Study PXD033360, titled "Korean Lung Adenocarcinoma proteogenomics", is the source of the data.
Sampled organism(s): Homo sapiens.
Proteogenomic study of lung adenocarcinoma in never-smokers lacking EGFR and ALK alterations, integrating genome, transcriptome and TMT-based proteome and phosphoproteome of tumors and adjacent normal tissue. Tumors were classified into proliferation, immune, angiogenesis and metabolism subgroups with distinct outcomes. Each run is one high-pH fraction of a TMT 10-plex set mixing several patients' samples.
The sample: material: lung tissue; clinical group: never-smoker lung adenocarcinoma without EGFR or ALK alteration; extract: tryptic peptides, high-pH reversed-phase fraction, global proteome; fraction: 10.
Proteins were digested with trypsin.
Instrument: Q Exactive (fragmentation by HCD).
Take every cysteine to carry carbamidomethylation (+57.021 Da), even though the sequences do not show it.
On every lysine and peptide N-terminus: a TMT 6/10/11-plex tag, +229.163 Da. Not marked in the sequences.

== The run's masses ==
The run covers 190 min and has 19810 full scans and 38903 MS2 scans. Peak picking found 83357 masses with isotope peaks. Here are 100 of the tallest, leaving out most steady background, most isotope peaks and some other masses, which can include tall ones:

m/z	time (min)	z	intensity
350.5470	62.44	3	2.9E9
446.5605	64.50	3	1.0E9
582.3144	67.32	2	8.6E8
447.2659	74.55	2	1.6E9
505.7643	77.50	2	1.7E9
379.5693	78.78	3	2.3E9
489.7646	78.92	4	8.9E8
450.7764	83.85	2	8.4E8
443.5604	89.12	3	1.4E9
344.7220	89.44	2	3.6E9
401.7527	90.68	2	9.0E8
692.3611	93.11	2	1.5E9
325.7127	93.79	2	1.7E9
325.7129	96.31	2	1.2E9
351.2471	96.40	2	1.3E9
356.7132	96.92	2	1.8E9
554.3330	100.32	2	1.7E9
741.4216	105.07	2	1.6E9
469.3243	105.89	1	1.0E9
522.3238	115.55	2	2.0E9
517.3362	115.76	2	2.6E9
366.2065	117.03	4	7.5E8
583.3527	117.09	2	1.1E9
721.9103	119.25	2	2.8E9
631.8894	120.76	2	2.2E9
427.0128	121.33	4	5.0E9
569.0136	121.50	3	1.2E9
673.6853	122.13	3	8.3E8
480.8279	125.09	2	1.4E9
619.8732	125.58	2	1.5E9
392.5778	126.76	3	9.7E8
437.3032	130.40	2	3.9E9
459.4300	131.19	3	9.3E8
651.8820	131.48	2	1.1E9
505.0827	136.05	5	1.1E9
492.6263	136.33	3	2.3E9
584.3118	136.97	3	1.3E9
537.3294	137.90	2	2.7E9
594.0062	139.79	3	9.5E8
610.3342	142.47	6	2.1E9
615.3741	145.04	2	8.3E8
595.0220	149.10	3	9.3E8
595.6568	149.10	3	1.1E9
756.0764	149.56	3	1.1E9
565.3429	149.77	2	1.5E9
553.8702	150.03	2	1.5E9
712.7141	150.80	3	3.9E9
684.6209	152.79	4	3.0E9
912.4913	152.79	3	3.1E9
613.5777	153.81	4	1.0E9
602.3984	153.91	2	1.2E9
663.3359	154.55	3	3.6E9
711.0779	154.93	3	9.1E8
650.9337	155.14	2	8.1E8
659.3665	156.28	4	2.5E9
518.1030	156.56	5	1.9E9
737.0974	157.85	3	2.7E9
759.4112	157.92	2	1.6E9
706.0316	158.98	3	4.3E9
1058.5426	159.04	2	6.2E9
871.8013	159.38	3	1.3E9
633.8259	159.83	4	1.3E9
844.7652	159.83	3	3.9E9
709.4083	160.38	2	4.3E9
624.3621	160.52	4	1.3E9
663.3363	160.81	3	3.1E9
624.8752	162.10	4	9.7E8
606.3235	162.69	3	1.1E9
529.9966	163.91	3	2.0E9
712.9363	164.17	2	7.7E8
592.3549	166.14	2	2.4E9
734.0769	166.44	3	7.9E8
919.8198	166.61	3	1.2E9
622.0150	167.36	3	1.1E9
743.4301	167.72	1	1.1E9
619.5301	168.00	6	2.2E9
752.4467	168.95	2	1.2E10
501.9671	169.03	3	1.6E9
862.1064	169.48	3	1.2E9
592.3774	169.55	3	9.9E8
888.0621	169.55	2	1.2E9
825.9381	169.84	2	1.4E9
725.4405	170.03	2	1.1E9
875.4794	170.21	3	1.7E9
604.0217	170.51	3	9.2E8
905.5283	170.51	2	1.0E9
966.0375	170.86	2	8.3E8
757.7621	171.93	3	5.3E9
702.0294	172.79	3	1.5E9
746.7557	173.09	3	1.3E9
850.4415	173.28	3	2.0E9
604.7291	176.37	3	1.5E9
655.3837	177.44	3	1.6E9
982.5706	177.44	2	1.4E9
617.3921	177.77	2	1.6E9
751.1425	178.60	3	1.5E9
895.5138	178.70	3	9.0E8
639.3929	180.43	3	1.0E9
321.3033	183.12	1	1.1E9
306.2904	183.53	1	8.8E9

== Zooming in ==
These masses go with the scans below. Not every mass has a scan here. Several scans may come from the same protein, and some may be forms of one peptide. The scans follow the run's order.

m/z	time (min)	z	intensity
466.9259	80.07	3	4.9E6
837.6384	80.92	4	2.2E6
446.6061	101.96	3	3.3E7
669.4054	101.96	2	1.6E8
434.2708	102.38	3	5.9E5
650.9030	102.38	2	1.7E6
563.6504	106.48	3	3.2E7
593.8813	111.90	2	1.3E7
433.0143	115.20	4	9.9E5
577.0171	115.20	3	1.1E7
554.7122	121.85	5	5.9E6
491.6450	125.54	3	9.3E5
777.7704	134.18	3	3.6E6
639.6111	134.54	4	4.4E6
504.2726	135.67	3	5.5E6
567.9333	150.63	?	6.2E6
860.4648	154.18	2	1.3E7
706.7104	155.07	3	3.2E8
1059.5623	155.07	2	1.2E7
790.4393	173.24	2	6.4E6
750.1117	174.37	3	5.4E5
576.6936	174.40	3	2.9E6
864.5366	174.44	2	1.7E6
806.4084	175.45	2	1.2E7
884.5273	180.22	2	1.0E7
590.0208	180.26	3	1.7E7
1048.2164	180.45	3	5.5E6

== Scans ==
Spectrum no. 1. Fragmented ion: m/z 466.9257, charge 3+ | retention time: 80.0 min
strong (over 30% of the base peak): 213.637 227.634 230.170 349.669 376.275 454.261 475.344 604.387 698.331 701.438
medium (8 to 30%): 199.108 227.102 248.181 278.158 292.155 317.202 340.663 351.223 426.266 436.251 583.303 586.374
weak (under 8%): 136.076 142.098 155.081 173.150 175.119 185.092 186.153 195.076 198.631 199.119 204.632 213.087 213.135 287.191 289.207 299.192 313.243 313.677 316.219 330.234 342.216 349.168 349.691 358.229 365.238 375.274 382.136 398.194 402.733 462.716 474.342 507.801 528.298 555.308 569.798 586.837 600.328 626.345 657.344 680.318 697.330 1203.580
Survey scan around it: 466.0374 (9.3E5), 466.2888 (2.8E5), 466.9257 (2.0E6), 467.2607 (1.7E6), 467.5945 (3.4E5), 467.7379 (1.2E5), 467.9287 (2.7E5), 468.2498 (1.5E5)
Peak annotations: {"376.275": "y1 +K", "475.344": "y2 +V", "604.387": "y3 +E", "701.438": "y4 +P", "351.223": "y4++", "317.202": "b1 +S", "454.261": "b2 +H", "227.634": "b2++", "583.303": "b3 +E", "292.155": "b3++", "698.331": "b4 +D", "349.669": "b4++", "398.194": "b5++ +P", "462.716": "b6++ +E", "586.374": "y3-H2O", "342.216": "y4-H2O++", "436.251": "b2-H2O", "680.318": "b4-H2O", "340.663": "b4-H2O++", "289.207": "a1", "426.266": "a2", "555.308": "a3", "185.092": "DP-CO internal", "199.108": "PE-CO internal", "213.087": "DP internal", "227.102": "PE internal", "382.136": "HED internal", "230.170": "whole tag"}
Candidates, best first: {"SHEDPEVK": "99%"}

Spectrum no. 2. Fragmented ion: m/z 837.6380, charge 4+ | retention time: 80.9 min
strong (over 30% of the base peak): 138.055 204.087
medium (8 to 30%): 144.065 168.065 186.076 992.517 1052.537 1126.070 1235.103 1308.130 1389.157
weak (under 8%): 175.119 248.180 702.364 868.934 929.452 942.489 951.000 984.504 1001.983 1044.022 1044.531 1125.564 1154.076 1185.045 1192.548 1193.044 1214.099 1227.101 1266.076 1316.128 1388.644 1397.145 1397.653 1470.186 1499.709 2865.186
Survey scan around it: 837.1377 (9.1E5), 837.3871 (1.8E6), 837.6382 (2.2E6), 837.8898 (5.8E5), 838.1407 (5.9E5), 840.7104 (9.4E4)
Peak annotations: nothing assigned
Candidates, best first: unassigned

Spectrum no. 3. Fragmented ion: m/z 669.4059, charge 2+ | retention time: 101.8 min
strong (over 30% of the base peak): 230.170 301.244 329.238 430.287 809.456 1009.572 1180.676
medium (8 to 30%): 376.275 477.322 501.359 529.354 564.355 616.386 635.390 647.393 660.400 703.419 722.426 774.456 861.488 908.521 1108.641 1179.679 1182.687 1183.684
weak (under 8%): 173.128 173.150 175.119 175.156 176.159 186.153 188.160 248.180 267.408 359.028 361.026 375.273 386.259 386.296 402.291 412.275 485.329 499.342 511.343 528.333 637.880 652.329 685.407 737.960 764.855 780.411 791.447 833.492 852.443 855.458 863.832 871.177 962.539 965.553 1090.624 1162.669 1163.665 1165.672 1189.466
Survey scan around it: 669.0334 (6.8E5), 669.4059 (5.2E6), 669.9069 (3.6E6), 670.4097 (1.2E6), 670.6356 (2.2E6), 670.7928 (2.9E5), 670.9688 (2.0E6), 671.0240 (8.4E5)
Peak annotations: {"376.275": "y1 +K", "477.322": "y2 +T", "564.355": "y3 +S", "635.390": "y4 +A", "722.426": "y5 +S", "809.456": "y6 +S", "908.521": "y7 +V", "1009.572": "y8 +T", "329.238": "b1 +V", "430.287": "b2 +T", "529.354": "b3 +V", "616.386": "b4 +S", "703.419": "b5 +S", "774.456": "b6 +A", "861.488": "b7 +S", "962.539": "b8 +T", "791.447": "y6-H2O", "412.275": "b2-H2O", "511.343": "b3-H2O", "685.407": "b5-H2O", "301.244": "a1", "402.291": "a2", "501.359": "a3", "833.492": "a7", "660.400": "p-H2O++", "230.170": "whole tag"}
Candidates, best first: {"VTVSSASTK": "99%"}

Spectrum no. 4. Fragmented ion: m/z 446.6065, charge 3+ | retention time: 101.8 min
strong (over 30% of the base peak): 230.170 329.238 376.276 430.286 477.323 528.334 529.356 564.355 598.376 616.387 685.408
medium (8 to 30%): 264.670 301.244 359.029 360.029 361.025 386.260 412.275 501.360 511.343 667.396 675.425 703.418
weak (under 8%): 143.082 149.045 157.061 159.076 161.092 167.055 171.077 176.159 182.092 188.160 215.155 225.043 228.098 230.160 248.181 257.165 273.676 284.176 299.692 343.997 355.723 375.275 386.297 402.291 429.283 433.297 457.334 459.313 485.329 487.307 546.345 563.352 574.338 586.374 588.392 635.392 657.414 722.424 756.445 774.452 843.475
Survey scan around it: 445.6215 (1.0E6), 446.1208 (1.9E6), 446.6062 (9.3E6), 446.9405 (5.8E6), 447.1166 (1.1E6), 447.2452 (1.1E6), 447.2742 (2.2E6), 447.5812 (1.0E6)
Same neutral mass as scan 3, at another charge and at about the same time. Shared peaks include that scan's b4, b5, b6, y1, y2, y3, y4 and y5.
Peak annotations: {"376.276": "y1 +K", "477.323": "y2 +T", "564.355": "y3 +S", "635.392": "y4 +A", "722.424": "y5 +S", "329.238": "b1 +V", "430.286": "b2 +T", "529.356": "b3 +V", "616.387": "b4 +S", "703.418": "b5 +S", "774.452": "b6 +A", "459.313": "y2-H2O", "230.160": "y2-H2O++", "546.345": "y3-H2O", "273.676": "y3-H2O++", "412.275": "b2-H2O", "511.343": "b3-H2O", "598.376": "b4-H2O", "685.408": "b5-H2O", "756.445": "b6-H2O", "843.475": "b7-H2O", "301.244": "a1", "402.291": "a2", "501.360": "a3", "588.392": "a4", "675.425": "a5", "159.076": "SA internal", "230.170": "whole tag"}
Candidates, best first: {"VTVSSASTK": "99%"}

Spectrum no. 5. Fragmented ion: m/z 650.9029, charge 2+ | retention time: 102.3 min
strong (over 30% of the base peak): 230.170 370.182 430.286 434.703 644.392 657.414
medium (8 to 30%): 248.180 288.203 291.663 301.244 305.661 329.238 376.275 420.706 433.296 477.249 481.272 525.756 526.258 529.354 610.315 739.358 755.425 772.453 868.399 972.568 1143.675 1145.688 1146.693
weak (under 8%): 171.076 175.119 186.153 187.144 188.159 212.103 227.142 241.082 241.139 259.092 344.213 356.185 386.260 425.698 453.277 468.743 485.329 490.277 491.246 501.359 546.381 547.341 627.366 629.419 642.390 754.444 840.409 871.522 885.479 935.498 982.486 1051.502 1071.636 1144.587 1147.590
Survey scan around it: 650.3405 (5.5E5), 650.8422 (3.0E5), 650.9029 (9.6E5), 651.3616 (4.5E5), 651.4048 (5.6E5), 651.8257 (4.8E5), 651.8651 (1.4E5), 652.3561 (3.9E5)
Peak annotations: {"376.275": "y1 +K", "433.296": "y2 +G", "547.341": "y3 +N", "644.392": "y4 +P", "772.453": "y5 +Q", "871.522": "y6 +V", "972.568": "y7 +T", "329.238": "b1 +V", "430.286": "b2 +T", "529.354": "b3 +V", "657.414": "b4 +Q", "627.366": "y4-NH3", "755.425": "y5-NH3", "301.244": "a1", "501.359": "a3", "629.419": "a4", "642.390": "p-NH3++", "230.170": "whole tag"}
Candidates, best first: {"VTVQPNGK": "99%"}

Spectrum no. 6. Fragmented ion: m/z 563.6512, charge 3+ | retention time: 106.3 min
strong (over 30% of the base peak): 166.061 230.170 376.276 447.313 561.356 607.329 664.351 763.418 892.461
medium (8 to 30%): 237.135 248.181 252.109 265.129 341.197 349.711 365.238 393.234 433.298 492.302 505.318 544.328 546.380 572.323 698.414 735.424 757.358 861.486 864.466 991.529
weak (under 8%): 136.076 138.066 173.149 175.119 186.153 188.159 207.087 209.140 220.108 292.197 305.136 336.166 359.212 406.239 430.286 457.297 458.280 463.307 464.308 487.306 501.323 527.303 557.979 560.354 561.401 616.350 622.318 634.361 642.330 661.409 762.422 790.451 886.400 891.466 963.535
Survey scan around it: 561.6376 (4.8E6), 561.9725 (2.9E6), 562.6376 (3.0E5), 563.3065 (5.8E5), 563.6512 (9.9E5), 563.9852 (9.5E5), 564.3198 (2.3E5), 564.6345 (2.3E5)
Peak annotations: {"376.276": "y1 +K", "447.313": "y2 +A", "561.356": "y3 +N", "698.414": "y4 +H", "349.711": "y4++", "393.234": "b1 +Y", "492.302": "b2 +V", "607.329": "b3 +D", "664.351": "b4 +G", "763.418": "b5 +V", "892.461": "b6 +E", "991.529": "b7 +V", "430.286": "y2-NH3", "544.328": "y3-NH3", "341.197": "y4-NH3++", "365.238": "a1", "464.308": "a2", "735.424": "a5", "864.466": "a6", "963.535": "a7", "557.979": "p-NH3+++", "209.140": "VH-CO internal", "237.135": "VH internal", "252.109": "HN internal", "136.076": "imm(Y)", "230.170": "whole tag"}
Candidates, best first: {"YVDGVEVHNAK": "99%"}

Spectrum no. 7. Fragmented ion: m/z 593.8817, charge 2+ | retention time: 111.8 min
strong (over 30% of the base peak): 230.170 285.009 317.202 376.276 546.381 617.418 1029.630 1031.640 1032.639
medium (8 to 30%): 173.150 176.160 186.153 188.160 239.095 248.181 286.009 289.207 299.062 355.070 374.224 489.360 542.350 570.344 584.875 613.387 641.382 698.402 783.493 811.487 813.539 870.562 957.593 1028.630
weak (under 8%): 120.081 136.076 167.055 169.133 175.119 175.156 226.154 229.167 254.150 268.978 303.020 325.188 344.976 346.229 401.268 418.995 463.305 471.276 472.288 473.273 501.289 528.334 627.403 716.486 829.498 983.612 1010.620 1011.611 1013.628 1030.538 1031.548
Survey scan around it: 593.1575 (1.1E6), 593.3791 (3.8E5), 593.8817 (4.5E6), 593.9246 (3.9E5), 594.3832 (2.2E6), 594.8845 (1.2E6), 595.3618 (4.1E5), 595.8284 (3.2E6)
Peak annotations: {"376.276": "y1 +K", "489.360": "y2 +I", "546.381": "y3 +G", "617.418": "y4 +A", "716.486": "y5 +V", "813.539": "y6 +P", "870.562": "y7 +G", "317.202": "b1 +S", "374.224": "b2 +G", "471.276": "b3 +P", "570.344": "b4 +V", "641.382": "b5 +A", "698.402": "b6 +G", "811.487": "b7 +I", "289.207": "a1", "346.229": "a2", "542.350": "a4", "613.387": "a5", "783.493": "a7", "584.875": "p-H2O++", "254.150": "GPV internal", "325.188": "GPVA internal", "230.170": "whole tag"}
Candidates, best first: {"SGPVAGIK": "99%"}

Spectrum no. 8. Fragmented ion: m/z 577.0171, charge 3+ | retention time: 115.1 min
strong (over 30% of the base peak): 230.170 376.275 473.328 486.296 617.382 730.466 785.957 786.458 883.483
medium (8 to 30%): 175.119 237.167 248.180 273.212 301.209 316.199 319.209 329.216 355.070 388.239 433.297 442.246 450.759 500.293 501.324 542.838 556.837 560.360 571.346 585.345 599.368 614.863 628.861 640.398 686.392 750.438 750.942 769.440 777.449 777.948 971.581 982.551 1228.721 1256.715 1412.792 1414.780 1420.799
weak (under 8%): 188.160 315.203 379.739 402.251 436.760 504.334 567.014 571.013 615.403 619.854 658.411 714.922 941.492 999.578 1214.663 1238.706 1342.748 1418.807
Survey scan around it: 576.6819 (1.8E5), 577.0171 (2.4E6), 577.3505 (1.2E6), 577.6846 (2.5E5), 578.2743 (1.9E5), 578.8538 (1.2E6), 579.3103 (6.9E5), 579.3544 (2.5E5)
Peak annotations: {"376.275": "y1 +K", "473.328": "y2 +P", "237.167": "y2++", "560.360": "y3 +S", "617.382": "y4 +G", "730.466": "y5 +L", "1228.721": "y9", "614.863": "y9++", "714.922": "y11++ +SL", "301.209": "b1 +A", "388.239": "b2 +S", "501.324": "b3 +L", "329.216": "b4++ +R", "450.759": "b6++ +EN", "999.578": "b7 +V", "500.293": "b7++", "556.837": "b8++ +L", "585.345": "b9++ +G", "1256.715": "b10 +S", "628.861": "b10++", "599.368": "y4-H2O", "640.398": "b4-NH3", "769.440": "b5-NH3", "883.483": "b6-NH3", "442.246": "b6-NH3++", "982.551": "b7-NH3", "1238.706": "b10-H2O", "619.854": "b10-H2O++", "273.212": "a1", "971.581": "a7", "571.013": "p-H2O+++", "571.346": "p-NH3+++", "230.170": "whole tag"}
Candidates, best first: {"ASLRENVLGSPK": "99%"}

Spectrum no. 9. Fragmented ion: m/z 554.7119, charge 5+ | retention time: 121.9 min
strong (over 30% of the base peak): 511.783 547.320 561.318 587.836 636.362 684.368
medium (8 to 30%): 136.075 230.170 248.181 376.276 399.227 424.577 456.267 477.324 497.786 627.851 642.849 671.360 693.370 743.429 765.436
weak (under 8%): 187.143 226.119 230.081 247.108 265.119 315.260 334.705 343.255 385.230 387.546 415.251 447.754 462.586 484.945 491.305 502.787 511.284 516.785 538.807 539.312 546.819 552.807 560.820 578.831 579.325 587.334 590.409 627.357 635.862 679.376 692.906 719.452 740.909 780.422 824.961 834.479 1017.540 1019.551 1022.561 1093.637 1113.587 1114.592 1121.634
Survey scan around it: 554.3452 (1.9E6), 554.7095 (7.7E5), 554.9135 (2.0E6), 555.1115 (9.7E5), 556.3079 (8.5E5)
Peak annotations: {"376.276": "y1 +K", "477.324": "y2 +T", "590.409": "y3 +L", "719.452": "y4 +E", "834.479": "y5 +D", "539.312": "y7++ +SR", "587.836": "y8++ +P", "636.362": "y9++ +P", "424.577": "y9+++", "692.906": "y10++ +L", "743.429": "y11++ +T", "824.961": "y12++ +Y", "415.251": "b2 +GQ", "334.705": "b4++ +PR", "399.227": "b5++ +E", "447.754": "b6++ +P", "1022.561": "b7 +Q", "511.783": "b7++", "1121.634": "b8 +V", "561.318": "b8++", "642.849": "b9++ +Y", "693.370": "b10++ +T", "684.368": "b16+++", "578.831": "y8-H2O++", "579.325": "y8-NH3++", "627.357": "y9-H2O++", "627.851": "y9-NH3++", "780.422": "b5-NH3", "552.807": "b8-NH3++", "740.909": "b11-H2O++", "1017.540": "b16-NH3++", "1093.637": "a8", "226.119": "QP internal", "247.108": "YT-H2O internal", "265.119": "YT internal", "136.075": "imm(Y)", "230.170": "whole tag"}
Candidates, best first: {"GQPREPQVYTLPPSRDELTK": "99%"}

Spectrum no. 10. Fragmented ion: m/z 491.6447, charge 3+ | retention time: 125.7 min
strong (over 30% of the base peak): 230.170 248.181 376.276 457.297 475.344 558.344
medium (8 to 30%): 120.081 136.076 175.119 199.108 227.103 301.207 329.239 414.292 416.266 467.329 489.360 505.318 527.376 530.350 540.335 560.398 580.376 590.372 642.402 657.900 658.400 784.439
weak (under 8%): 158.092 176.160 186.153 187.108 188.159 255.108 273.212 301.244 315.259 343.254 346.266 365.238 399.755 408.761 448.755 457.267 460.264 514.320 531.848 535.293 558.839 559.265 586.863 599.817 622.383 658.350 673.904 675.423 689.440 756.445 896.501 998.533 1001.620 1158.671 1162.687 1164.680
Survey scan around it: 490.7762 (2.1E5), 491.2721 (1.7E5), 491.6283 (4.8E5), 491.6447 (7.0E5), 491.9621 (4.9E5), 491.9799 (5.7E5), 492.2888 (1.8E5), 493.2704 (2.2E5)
Peak annotations: {"376.276": "y1 +K", "489.360": "y2 +L", "560.398": "y3 +A", "675.423": "y4 +D", "416.266": "y5++ +R", "586.863": "y8++ +LLD", "301.207": "b1 +A", "414.292": "b2 +L", "527.376": "b3 +L", "642.402": "b4 +D", "399.755": "b5++ +R", "457.267": "b6++ +D", "658.400": "y4-NH3", "896.501": "b6-NH3", "448.755": "b6-NH3++", "273.212": "a1", "230.170": "whole tag"}
Candidates, best first: {"ALLDRDALK": "99%"}

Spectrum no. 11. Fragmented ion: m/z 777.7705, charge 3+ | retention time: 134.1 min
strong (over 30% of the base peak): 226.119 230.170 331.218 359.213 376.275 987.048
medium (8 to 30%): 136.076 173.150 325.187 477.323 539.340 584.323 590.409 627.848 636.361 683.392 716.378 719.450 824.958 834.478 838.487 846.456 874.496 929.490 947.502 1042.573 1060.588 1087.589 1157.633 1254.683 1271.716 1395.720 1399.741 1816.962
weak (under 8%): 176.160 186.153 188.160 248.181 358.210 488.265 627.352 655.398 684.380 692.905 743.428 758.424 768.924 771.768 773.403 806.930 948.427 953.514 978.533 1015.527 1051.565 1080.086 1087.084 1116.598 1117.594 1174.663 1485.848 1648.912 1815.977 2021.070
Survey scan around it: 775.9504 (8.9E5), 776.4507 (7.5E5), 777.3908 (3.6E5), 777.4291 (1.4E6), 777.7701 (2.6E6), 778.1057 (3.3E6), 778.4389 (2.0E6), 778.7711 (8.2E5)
Against scan 9, this peptide measures about 438.23 Da lighter. Shared peaks include that scan's y2, y3, y4, y5, y9++, y10++, y11++ and y12++. Shifted by that mass: that scan's b7 to 584.323 (b3 here), b8 to 683.392 (b4 here).
Peak annotations: {"376.275": "y1 +K", "477.323": "y2 +T", "590.409": "y3 +L", "719.450": "y4 +E", "834.478": "y5 +D", "1174.663": "y8 +PSR", "1271.716": "y9 +P", "636.361": "y9++", "692.905": "y10++ +L", "1485.848": "y11 +T", "743.428": "y11++", "1648.912": "y12 +Y", "824.958": "y12++", "874.496": "y13++ +V", "987.048": "y15++ +PQ", "359.213": "b1 +E", "584.323": "b3 +PQ", "683.392": "b4 +V", "846.456": "b5 +Y", "947.502": "b6 +T", "1060.588": "b7 +L", "1157.633": "b8 +P", "1254.683": "b9 +P", "806.930": "b12++ +SRD", "627.352": "y9-H2O++", "627.848": "y9-NH3++", "929.490": "b6-H2O", "1042.573": "b7-H2O", "331.218": "a1", "655.398": "a4", "771.768": "p-H2O+++", "226.119": "PQ internal", "325.187": "PQV internal", "136.076": "imm(Y)", "230.170": "whole tag"}
Candidates, best first: {"EPQVYTLPPSRDELTK": "99%"}

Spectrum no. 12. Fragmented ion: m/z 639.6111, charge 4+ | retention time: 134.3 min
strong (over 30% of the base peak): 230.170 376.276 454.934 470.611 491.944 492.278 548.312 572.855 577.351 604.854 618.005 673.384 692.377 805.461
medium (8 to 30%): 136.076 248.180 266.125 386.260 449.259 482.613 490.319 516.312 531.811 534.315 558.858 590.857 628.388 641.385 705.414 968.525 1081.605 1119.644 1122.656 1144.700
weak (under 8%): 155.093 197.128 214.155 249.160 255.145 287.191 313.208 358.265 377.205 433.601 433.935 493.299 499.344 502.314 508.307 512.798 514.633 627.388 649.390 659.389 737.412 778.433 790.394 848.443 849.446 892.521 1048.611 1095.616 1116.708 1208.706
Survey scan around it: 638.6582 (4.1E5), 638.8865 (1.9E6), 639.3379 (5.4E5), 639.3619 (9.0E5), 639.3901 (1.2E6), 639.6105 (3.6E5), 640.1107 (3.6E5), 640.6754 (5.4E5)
Peak annotations: {"376.276": "y1 +K", "490.319": "y2 +N", "577.351": "y3 +S", "692.377": "y4 +D", "805.461": "y5 +L", "968.525": "y6 +Y", "1081.605": "y7 +L", "377.205": "b1 +M(ox)", "512.798": "b7++", "1095.616": "b8 +A", "548.312": "b8++", "1208.706": "b9 +I", "604.854": "b9++", "673.384": "b10++ +H", "449.259": "b10+++", "737.412": "b11++ +Q", "491.944": "b11+++", "358.265": "y1-H2O", "1144.700": "b9-CH4SO", "197.128": "VP internal", "266.125": "HQ internal", "136.076": "imm(Y)", "230.170": "whole tag", "492.278": "b11+++ isotope"}
Candidates, best first: {"M(ox)PPRVPTAIHQLYLDSNK isolated at M+1": "98%"}

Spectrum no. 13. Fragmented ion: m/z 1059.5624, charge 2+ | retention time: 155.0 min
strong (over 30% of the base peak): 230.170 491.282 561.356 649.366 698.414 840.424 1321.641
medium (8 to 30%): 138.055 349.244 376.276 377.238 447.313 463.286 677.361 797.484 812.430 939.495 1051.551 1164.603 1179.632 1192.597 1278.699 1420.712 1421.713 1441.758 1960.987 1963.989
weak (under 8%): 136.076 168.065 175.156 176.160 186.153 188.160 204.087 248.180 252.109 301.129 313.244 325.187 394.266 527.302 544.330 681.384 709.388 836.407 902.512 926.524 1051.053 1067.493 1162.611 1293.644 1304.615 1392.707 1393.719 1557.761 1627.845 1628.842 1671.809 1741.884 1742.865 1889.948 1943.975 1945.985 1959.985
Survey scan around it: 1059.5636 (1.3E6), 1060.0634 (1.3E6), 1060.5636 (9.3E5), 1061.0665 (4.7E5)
Relative to scan 6, this peptide measures about 429.18 Da heavier. The peaks in common include that scan's y1, y2, y3 and y4. Shifted by that mass: that scan's b5 to 1192.597 (b8 here), b6 to 1321.641 (b9 here), b7 to 1420.712 (b10 here).
Peak annotations: {"376.276": "y1 +K", "447.313": "y2 +A", "561.356": "y3 +N", "698.414": "y4 +H", "797.484": "y5 +V", "926.524": "y6 +E", "1179.632": "y9 +D(-h2o)GV", "1278.699": "y10 +V", "1441.758": "y11 +Y", "1627.845": "y12 +W", "1741.884": "y13 +N", "377.238": "b1 +F", "491.282": "b2 +N", "677.361": "b3 +W", "840.424": "b4 +Y", "939.495": "b5 +V", "1192.597": "b8 +D(-h2o)GV", "1321.641": "b9 +E", "1420.712": "b10 +V", "1557.761": "b11 +H", "1671.809": "b12 +N", "836.407": "b12++", "544.330": "y3-NH3", "681.384": "y4-NH3", "1162.611": "y9-NH3", "1304.615": "b9-NH3", "349.244": "a1", "463.286": "a2", "649.366": "a3", "812.430": "a4", "1164.603": "a8", "1293.644": "a9", "1392.707": "a10", "1051.053": "p-NH3++", "252.109": "HN internal", "301.129": "NW internal", "136.076": "imm(Y)", "230.170": "whole tag", "1051.551": "p-NH3++ isotope", "1393.719": "a10 isotope", "1421.713": "b10 isotope", "1628.842": "y12 isotope"}
Candidates, best first: {"FNWYVD(-h2o)GVEVHNAK": "85%"}

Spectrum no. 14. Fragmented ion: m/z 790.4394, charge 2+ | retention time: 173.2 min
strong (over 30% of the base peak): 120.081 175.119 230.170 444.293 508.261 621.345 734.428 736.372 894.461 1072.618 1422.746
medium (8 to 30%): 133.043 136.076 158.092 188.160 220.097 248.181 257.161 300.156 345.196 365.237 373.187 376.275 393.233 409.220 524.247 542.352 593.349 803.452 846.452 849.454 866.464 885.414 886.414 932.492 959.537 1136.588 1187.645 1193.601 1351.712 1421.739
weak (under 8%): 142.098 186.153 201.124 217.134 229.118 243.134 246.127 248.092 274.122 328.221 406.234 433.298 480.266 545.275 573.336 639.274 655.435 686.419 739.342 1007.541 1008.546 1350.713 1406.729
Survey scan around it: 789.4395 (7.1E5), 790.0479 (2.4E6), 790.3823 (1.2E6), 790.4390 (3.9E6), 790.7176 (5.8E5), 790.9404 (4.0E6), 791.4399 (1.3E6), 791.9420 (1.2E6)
Peak annotations: {"175.119": "y1 +R", "444.293": "y4 +GLV", "573.336": "y5 +E", "686.419": "y6 +L", "846.452": "y7 +C", "959.537": "y8 +L", "480.266": "y8++", "1072.618": "y9 +L", "1187.645": "y10 +D", "393.233": "b1 +Y", "508.261": "b2 +D", "621.345": "b3 +L", "734.428": "b4 +L", "894.461": "b5 +C", "1007.541": "b6 +L", "1136.588": "b7 +E", "1193.601": "b8 +G", "158.092": "y1-NH3", "257.161": "y2-NH3", "365.237": "a1", "593.349": "a3", "866.464": "a5", "201.124": "DL-CO internal", "229.118": "DL internal", "243.134": "LE internal", "246.127": "LC-CO internal", "274.122": "LC internal", "300.156": "LEG internal", "133.043": "imm(C(cam))", "136.076": "imm(Y)", "230.170": "whole tag", "1008.546": "b6 isotope"}
Candidates, best first: {"YDLLCLEGLVR": "99%"}

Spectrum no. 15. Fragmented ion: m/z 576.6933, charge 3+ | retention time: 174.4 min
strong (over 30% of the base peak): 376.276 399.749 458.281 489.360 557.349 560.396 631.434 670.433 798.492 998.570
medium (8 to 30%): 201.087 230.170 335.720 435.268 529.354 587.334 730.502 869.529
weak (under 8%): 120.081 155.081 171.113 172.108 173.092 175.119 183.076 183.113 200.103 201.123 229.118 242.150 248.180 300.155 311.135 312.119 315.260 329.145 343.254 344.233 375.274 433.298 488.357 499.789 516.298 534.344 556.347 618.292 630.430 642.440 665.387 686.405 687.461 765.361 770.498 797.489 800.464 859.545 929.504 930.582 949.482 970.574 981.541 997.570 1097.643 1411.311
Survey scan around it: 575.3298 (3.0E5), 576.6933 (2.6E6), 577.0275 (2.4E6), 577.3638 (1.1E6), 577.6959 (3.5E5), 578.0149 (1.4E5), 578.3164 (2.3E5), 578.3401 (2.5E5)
Peak annotations: {"376.276": "y1 +K", "489.360": "y2 +L", "560.396": "y3 +A", "631.434": "y4 +A", "730.502": "y5 +V", "859.545": "y6 +E", "930.582": "y7 +A", "343.254": "b1 +I", "458.281": "b2 +D", "557.349": "b3 +V", "670.433": "b4 +L", "798.492": "b5 +Q", "869.529": "b6 +A", "998.570": "b7 +E", "1097.643": "b8 +V", "981.541": "b7-NH3", "315.260": "a1", "529.354": "a3", "642.440": "a4", "770.498": "a5", "970.574": "a7", "171.113": "VA internal", "172.108": "QA-CO internal", "173.092": "AE-CO internal", "183.076": "AE-H2O internal", "200.103": "QA internal", "201.087": "AE internal", "201.123": "EV-CO internal", "229.118": "EV internal", "242.150": "LQ internal", "300.155": "AEV internal", "311.135": "QAE-H2O internal", "329.145": "QAE internal", "230.170": "whole tag"}
Candidates, best first: {"IDVLQAEVAALK": "99%"}
Probable second peptide in the scan: NTAAVLEAAQELLR (3+), giving y1 175.119, b3 516.298, b4 587.334, b5 686.405, y7 800.464, y8 929.504

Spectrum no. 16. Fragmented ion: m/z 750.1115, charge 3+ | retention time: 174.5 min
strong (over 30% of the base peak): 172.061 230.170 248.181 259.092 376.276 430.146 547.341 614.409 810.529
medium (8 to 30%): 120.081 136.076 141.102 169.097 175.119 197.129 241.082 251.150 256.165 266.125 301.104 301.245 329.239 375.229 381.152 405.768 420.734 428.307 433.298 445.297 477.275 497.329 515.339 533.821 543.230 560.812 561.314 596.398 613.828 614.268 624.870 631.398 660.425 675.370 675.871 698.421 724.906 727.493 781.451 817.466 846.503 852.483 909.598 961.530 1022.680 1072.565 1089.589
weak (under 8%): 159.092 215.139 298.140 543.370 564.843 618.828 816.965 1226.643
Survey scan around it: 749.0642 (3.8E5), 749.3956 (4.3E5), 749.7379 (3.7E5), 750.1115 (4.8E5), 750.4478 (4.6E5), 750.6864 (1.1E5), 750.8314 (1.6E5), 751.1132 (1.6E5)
Peak annotations: {"376.276": "y1 +K", "433.298": "y2 +G", "547.341": "y3 +N", "660.425": "y4 +L", "846.503": "y5 +W", "961.530": "y6 +D", "1089.589": "y7 +Q", "1226.643": "y8 +H", "613.828": "y8++", "329.239": "b1 +V", "428.307": "b2 +V", "515.339": "b3 +S", "614.409": "b4 +V", "727.493": "b5 +L", "810.529": "b6 +T(-h2o)", "909.598": "b7 +V", "1022.680": "b8 +L", "1072.565": "y7-NH3", "497.329": "b3-H2O", "596.398": "b4-H2O", "301.245": "a1", "197.129": "LT(-h2o) internal", "251.150": "LH internal", "266.125": "HQ internal", "381.152": "HQD internal", "159.092": "imm(W)", "230.170": "whole tag"}
Candidates, best first: {"VVSVLT(-h2o)VLHQDWLNGK": "90%"}

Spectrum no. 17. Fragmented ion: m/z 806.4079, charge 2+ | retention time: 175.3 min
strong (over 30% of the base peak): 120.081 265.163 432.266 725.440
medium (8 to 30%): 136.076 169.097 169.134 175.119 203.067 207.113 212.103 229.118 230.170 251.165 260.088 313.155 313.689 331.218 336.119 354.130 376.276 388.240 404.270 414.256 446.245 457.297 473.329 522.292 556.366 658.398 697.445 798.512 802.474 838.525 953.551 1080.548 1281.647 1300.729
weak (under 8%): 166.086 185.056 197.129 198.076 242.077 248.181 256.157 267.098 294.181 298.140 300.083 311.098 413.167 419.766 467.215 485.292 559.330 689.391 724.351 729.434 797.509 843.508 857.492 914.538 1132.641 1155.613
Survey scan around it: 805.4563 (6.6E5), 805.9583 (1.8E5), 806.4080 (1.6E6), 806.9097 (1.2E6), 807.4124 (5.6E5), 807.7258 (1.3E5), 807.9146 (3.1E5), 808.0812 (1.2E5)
Peak annotations: {"166.086": "y1 +F", "313.155": "y2 +F", "331.218": "b1 +T", "432.266": "b2 +T", "725.440": "b5 +PPV", "838.525": "b6 +L", "953.551": "b7 +D", "1155.613": "b9 +SD", "414.256": "b2-H2O", "1281.647": "b11-H2O", "404.270": "a2", "697.445": "a5", "169.134": "PV-CO internal", "185.056": "DS-H2O internal", "197.129": "PV internal", "203.067": "DS internal", "229.118": "LD internal", "242.077": "SDG-H2O internal", "260.088": "SDG internal", "294.181": "PPV internal", "522.292": "PPVLD internal", "120.081": "imm(F)", "230.170": "whole tag"}
Candidates, best first: {"TTPPVLDSDGSFF": "99%"}

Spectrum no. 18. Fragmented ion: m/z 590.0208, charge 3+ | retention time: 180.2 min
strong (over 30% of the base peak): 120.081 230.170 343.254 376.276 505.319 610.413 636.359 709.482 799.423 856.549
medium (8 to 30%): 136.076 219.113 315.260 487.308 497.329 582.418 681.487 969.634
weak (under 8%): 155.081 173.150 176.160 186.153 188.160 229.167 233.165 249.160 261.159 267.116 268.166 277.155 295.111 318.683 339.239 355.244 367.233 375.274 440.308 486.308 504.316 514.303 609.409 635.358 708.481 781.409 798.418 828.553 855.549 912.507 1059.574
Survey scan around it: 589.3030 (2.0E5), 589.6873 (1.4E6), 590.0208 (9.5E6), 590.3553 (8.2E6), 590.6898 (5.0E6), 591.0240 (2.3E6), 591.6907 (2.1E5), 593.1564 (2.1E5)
Peak annotations: {"376.276": "y1 +K", "505.319": "y2 +E", "636.359": "y3 +M", "318.683": "y3++", "799.423": "y4 +Y", "912.507": "y5 +L", "1059.574": "y6 +F", "343.254": "b1 +L", "440.308": "b2 +P", "497.329": "b3 +G", "610.413": "b4 +L", "709.482": "b5 +V", "856.549": "b6 +F", "969.634": "b7 +L", "487.308": "y2-H2O", "781.409": "y4-H2O", "315.260": "a1", "582.418": "a4", "681.487": "a5", "828.553": "a6", "155.081": "PG internal", "233.165": "FL-CO internal", "249.160": "LY-CO internal", "261.159": "FL internal", "267.116": "YM-CO internal", "268.166": "PGL internal", "277.155": "LY internal", "295.111": "YM internal", "367.233": "PGLV internal", "514.303": "PGLVF internal", "120.081": "imm(F)", "136.076": "imm(Y)", "230.170": "whole tag"}
Candidates, best first: {"LPGLVFLYMEK": "99%"}

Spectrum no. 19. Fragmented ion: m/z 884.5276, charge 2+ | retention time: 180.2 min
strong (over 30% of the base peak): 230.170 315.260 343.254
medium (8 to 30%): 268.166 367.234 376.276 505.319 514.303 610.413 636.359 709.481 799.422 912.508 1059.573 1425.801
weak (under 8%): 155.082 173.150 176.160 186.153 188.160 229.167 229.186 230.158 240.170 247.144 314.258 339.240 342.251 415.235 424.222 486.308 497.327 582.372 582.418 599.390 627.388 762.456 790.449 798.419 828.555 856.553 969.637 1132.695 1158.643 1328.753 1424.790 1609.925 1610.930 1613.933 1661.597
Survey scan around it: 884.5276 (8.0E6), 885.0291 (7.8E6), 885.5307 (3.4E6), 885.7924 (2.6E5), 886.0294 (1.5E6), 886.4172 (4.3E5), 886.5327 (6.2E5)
Same neutral mass as scan 18, at another charge and at about the same time. Shared peaks include scan 18's b6, b7, y1, y2, y3, y4, y5 and y6.
Peak annotations: {"376.276": "y1 +K", "505.319": "y2 +E", "636.359": "y3 +M", "799.422": "y4 +Y", "912.508": "y5 +L", "1059.573": "y6 +F", "1158.643": "y7 +V", "1328.753": "y9 +GL", "1425.801": "y10 +P", "343.254": "b1 +L", "497.327": "b3 +PG", "610.413": "b4 +L", "709.481": "b5 +V", "856.553": "b6 +F", "969.637": "b7 +L", "1132.695": "b8 +Y", "315.260": "a1", "582.418": "a4", "828.555": "a6", "155.082": "PG internal", "247.144": "VF internal", "268.166": "PGL internal", "367.234": "PGLV internal", "424.222": "FLY internal", "514.303": "PGLVF internal", "627.388": "PGLVFL internal", "230.170": "whole tag"}
Candidates, best first: {"LPGLVFLYMEK": "99%"}

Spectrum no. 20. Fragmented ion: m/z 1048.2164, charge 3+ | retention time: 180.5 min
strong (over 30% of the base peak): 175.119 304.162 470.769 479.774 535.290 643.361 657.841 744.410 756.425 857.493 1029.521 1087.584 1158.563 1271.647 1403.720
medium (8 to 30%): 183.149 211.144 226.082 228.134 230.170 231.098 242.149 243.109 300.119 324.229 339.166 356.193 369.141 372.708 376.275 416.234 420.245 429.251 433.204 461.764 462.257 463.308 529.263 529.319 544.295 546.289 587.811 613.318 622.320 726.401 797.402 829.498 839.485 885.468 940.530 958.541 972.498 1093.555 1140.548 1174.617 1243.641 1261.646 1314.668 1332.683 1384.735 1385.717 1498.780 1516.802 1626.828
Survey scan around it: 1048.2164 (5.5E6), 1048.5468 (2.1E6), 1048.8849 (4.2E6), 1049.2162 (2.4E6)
Peak annotations: {"175.119": "y1 +R", "304.162": "y2 +E", "433.204": "y3 +E", "546.289": "y4 +L", "756.425": "y6 +PI", "885.468": "y7 +E", "972.498": "y8 +S", "1029.521": "y9 +G", "1158.563": "y10 +E", "1271.647": "y11 +I", "1384.735": "y12 +L", "1498.780": "y13 +N", "1626.828": "y14 +Q", "416.234": "b2 +AD", "529.319": "b3 +L", "643.361": "b4 +N", "744.410": "b5 +T", "857.493": "b6 +I", "958.541": "b7 +T", "1087.584": "b8 +E", "1174.617": "b9 +S", "1261.646": "b10 +S", "1332.683": "b11 +A", "1403.720": "b12 +A", "1516.802": "b13 +L", "529.263": "y4-NH3", "1140.548": "y10-H2O", "726.401": "b5-H2O", "839.485": "b6-H2O", "940.530": "b7-H2O", "1243.641": "b10-H2O", "1314.668": "b11-H2O", "1385.717": "b12-H2O", "829.498": "a6", "183.149": "PI-CO internal", "211.144": "PI internal", "228.134": "LN internal", "231.098": "TE internal", "242.149": "LQ internal", "243.109": "QN internal", "324.229": "PIL internal", "356.193": "LQN internal", "230.170": "whole tag"}
Candidates, best first: {"ADLNTITESSAALQNLIEGSEPILEER": "99%"}

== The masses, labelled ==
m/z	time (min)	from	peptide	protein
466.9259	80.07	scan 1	SHEDPEVK	Immunoglobulin gamma-1 heavy chain (P0DOX5) (or a close relative)
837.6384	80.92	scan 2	unassigned	-
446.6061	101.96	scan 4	VTVSSASTK	Immunoglobulin gamma-1 heavy chain (P0DOX5)
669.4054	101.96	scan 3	VTVSSASTK	Immunoglobulin gamma-1 heavy chain (P0DOX5)
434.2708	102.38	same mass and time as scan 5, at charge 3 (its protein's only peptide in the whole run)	VTVQPNGK	SUPV3L1 (rests on one peptide)
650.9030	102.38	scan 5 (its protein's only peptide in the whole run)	VTVQPNGK	SUPV3L1 (rests on one peptide)
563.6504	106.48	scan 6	YVDGVEVHNAK	Immunoglobulin gamma-1 heavy chain (P0DOX5) (or a close relative)
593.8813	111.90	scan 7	SGPVAGIK	UTRN
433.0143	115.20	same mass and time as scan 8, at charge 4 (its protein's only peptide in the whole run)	ASLRENVLGSPK	SLC35A1 (rests on one peptide)
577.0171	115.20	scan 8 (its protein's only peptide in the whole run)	ASLRENVLGSPK	SLC35A1 (rests on one peptide)
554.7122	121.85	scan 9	GQPREPQVYTLPPSRDELTK	Immunoglobulin gamma-1 heavy chain (P0DOX5) (or a close relative)
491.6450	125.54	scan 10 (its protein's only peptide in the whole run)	ALLDRDALK	PCDHGA1 (or a close relative) (rests on one peptide)
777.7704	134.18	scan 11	EPQVYTLPPSRDELTK	Immunoglobulin gamma-1 heavy chain (P0DOX5) (or a close relative)
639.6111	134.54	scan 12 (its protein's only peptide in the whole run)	M(ox)PPRVPTAIHQLYLDSNK isolated at M+1	PRELP (rests on one peptide)
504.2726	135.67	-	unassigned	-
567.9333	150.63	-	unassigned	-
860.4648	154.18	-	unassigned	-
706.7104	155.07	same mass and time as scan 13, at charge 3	FNWYVD(-h2o)GVEVHNAK	Immunoglobulin gamma-1 heavy chain (P0DOX5) (or a close relative)
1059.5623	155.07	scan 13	FNWYVD(-h2o)GVEVHNAK	Immunoglobulin gamma-1 heavy chain (P0DOX5) (or a close relative)
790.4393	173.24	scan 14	YDLLCLEGLVR	FARSB
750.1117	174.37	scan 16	VVSVLT(-h2o)VLHQDWLNGK	Immunoglobulin gamma-1 heavy chain (P0DOX5) (or a close relative)
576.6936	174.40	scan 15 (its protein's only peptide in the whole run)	IDVLQAEVAALK	RAB3IP (rests on one peptide)
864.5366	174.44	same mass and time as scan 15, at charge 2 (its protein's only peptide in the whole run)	IDVLQAEVAALK	RAB3IP (rests on one peptide)
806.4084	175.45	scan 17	TTPPVLDSDGSFF	Immunoglobulin gamma-1 heavy chain (P0DOX5) (or a close relative)
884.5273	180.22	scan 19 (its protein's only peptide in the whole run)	LPGLVFLYMEK	PRELP (rests on one peptide)
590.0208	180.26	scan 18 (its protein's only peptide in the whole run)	LPGLVFLYMEK	PRELP (rests on one peptide)
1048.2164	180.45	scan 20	ADLNTITESSAALQNLIEGSEPILEER	UTRN

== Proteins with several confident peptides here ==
- Scans 1, 3, 4, 6, 9, 11, 13, 16 and 17: 8 peptides of Immunoglobulin gamma-1 heavy chain (P0DOX5). These scans cover residues 115-123, 269-290, 304-319, 343-362 and 395-407 of its 449 residues. 7 of the peptides could also come from a close relative.
- Scans 7 and 20: 2 peptides of Utrophin (UTRN, P46939). These scans cover residues 1085-1092 and 1599-1625 of its 3433 residues.
- Scans 12, 18 and 19: 2 peptides of Prolargin (PRELP, P51888). These scans cover residues 149-159 and 236-253 of its 382 residues.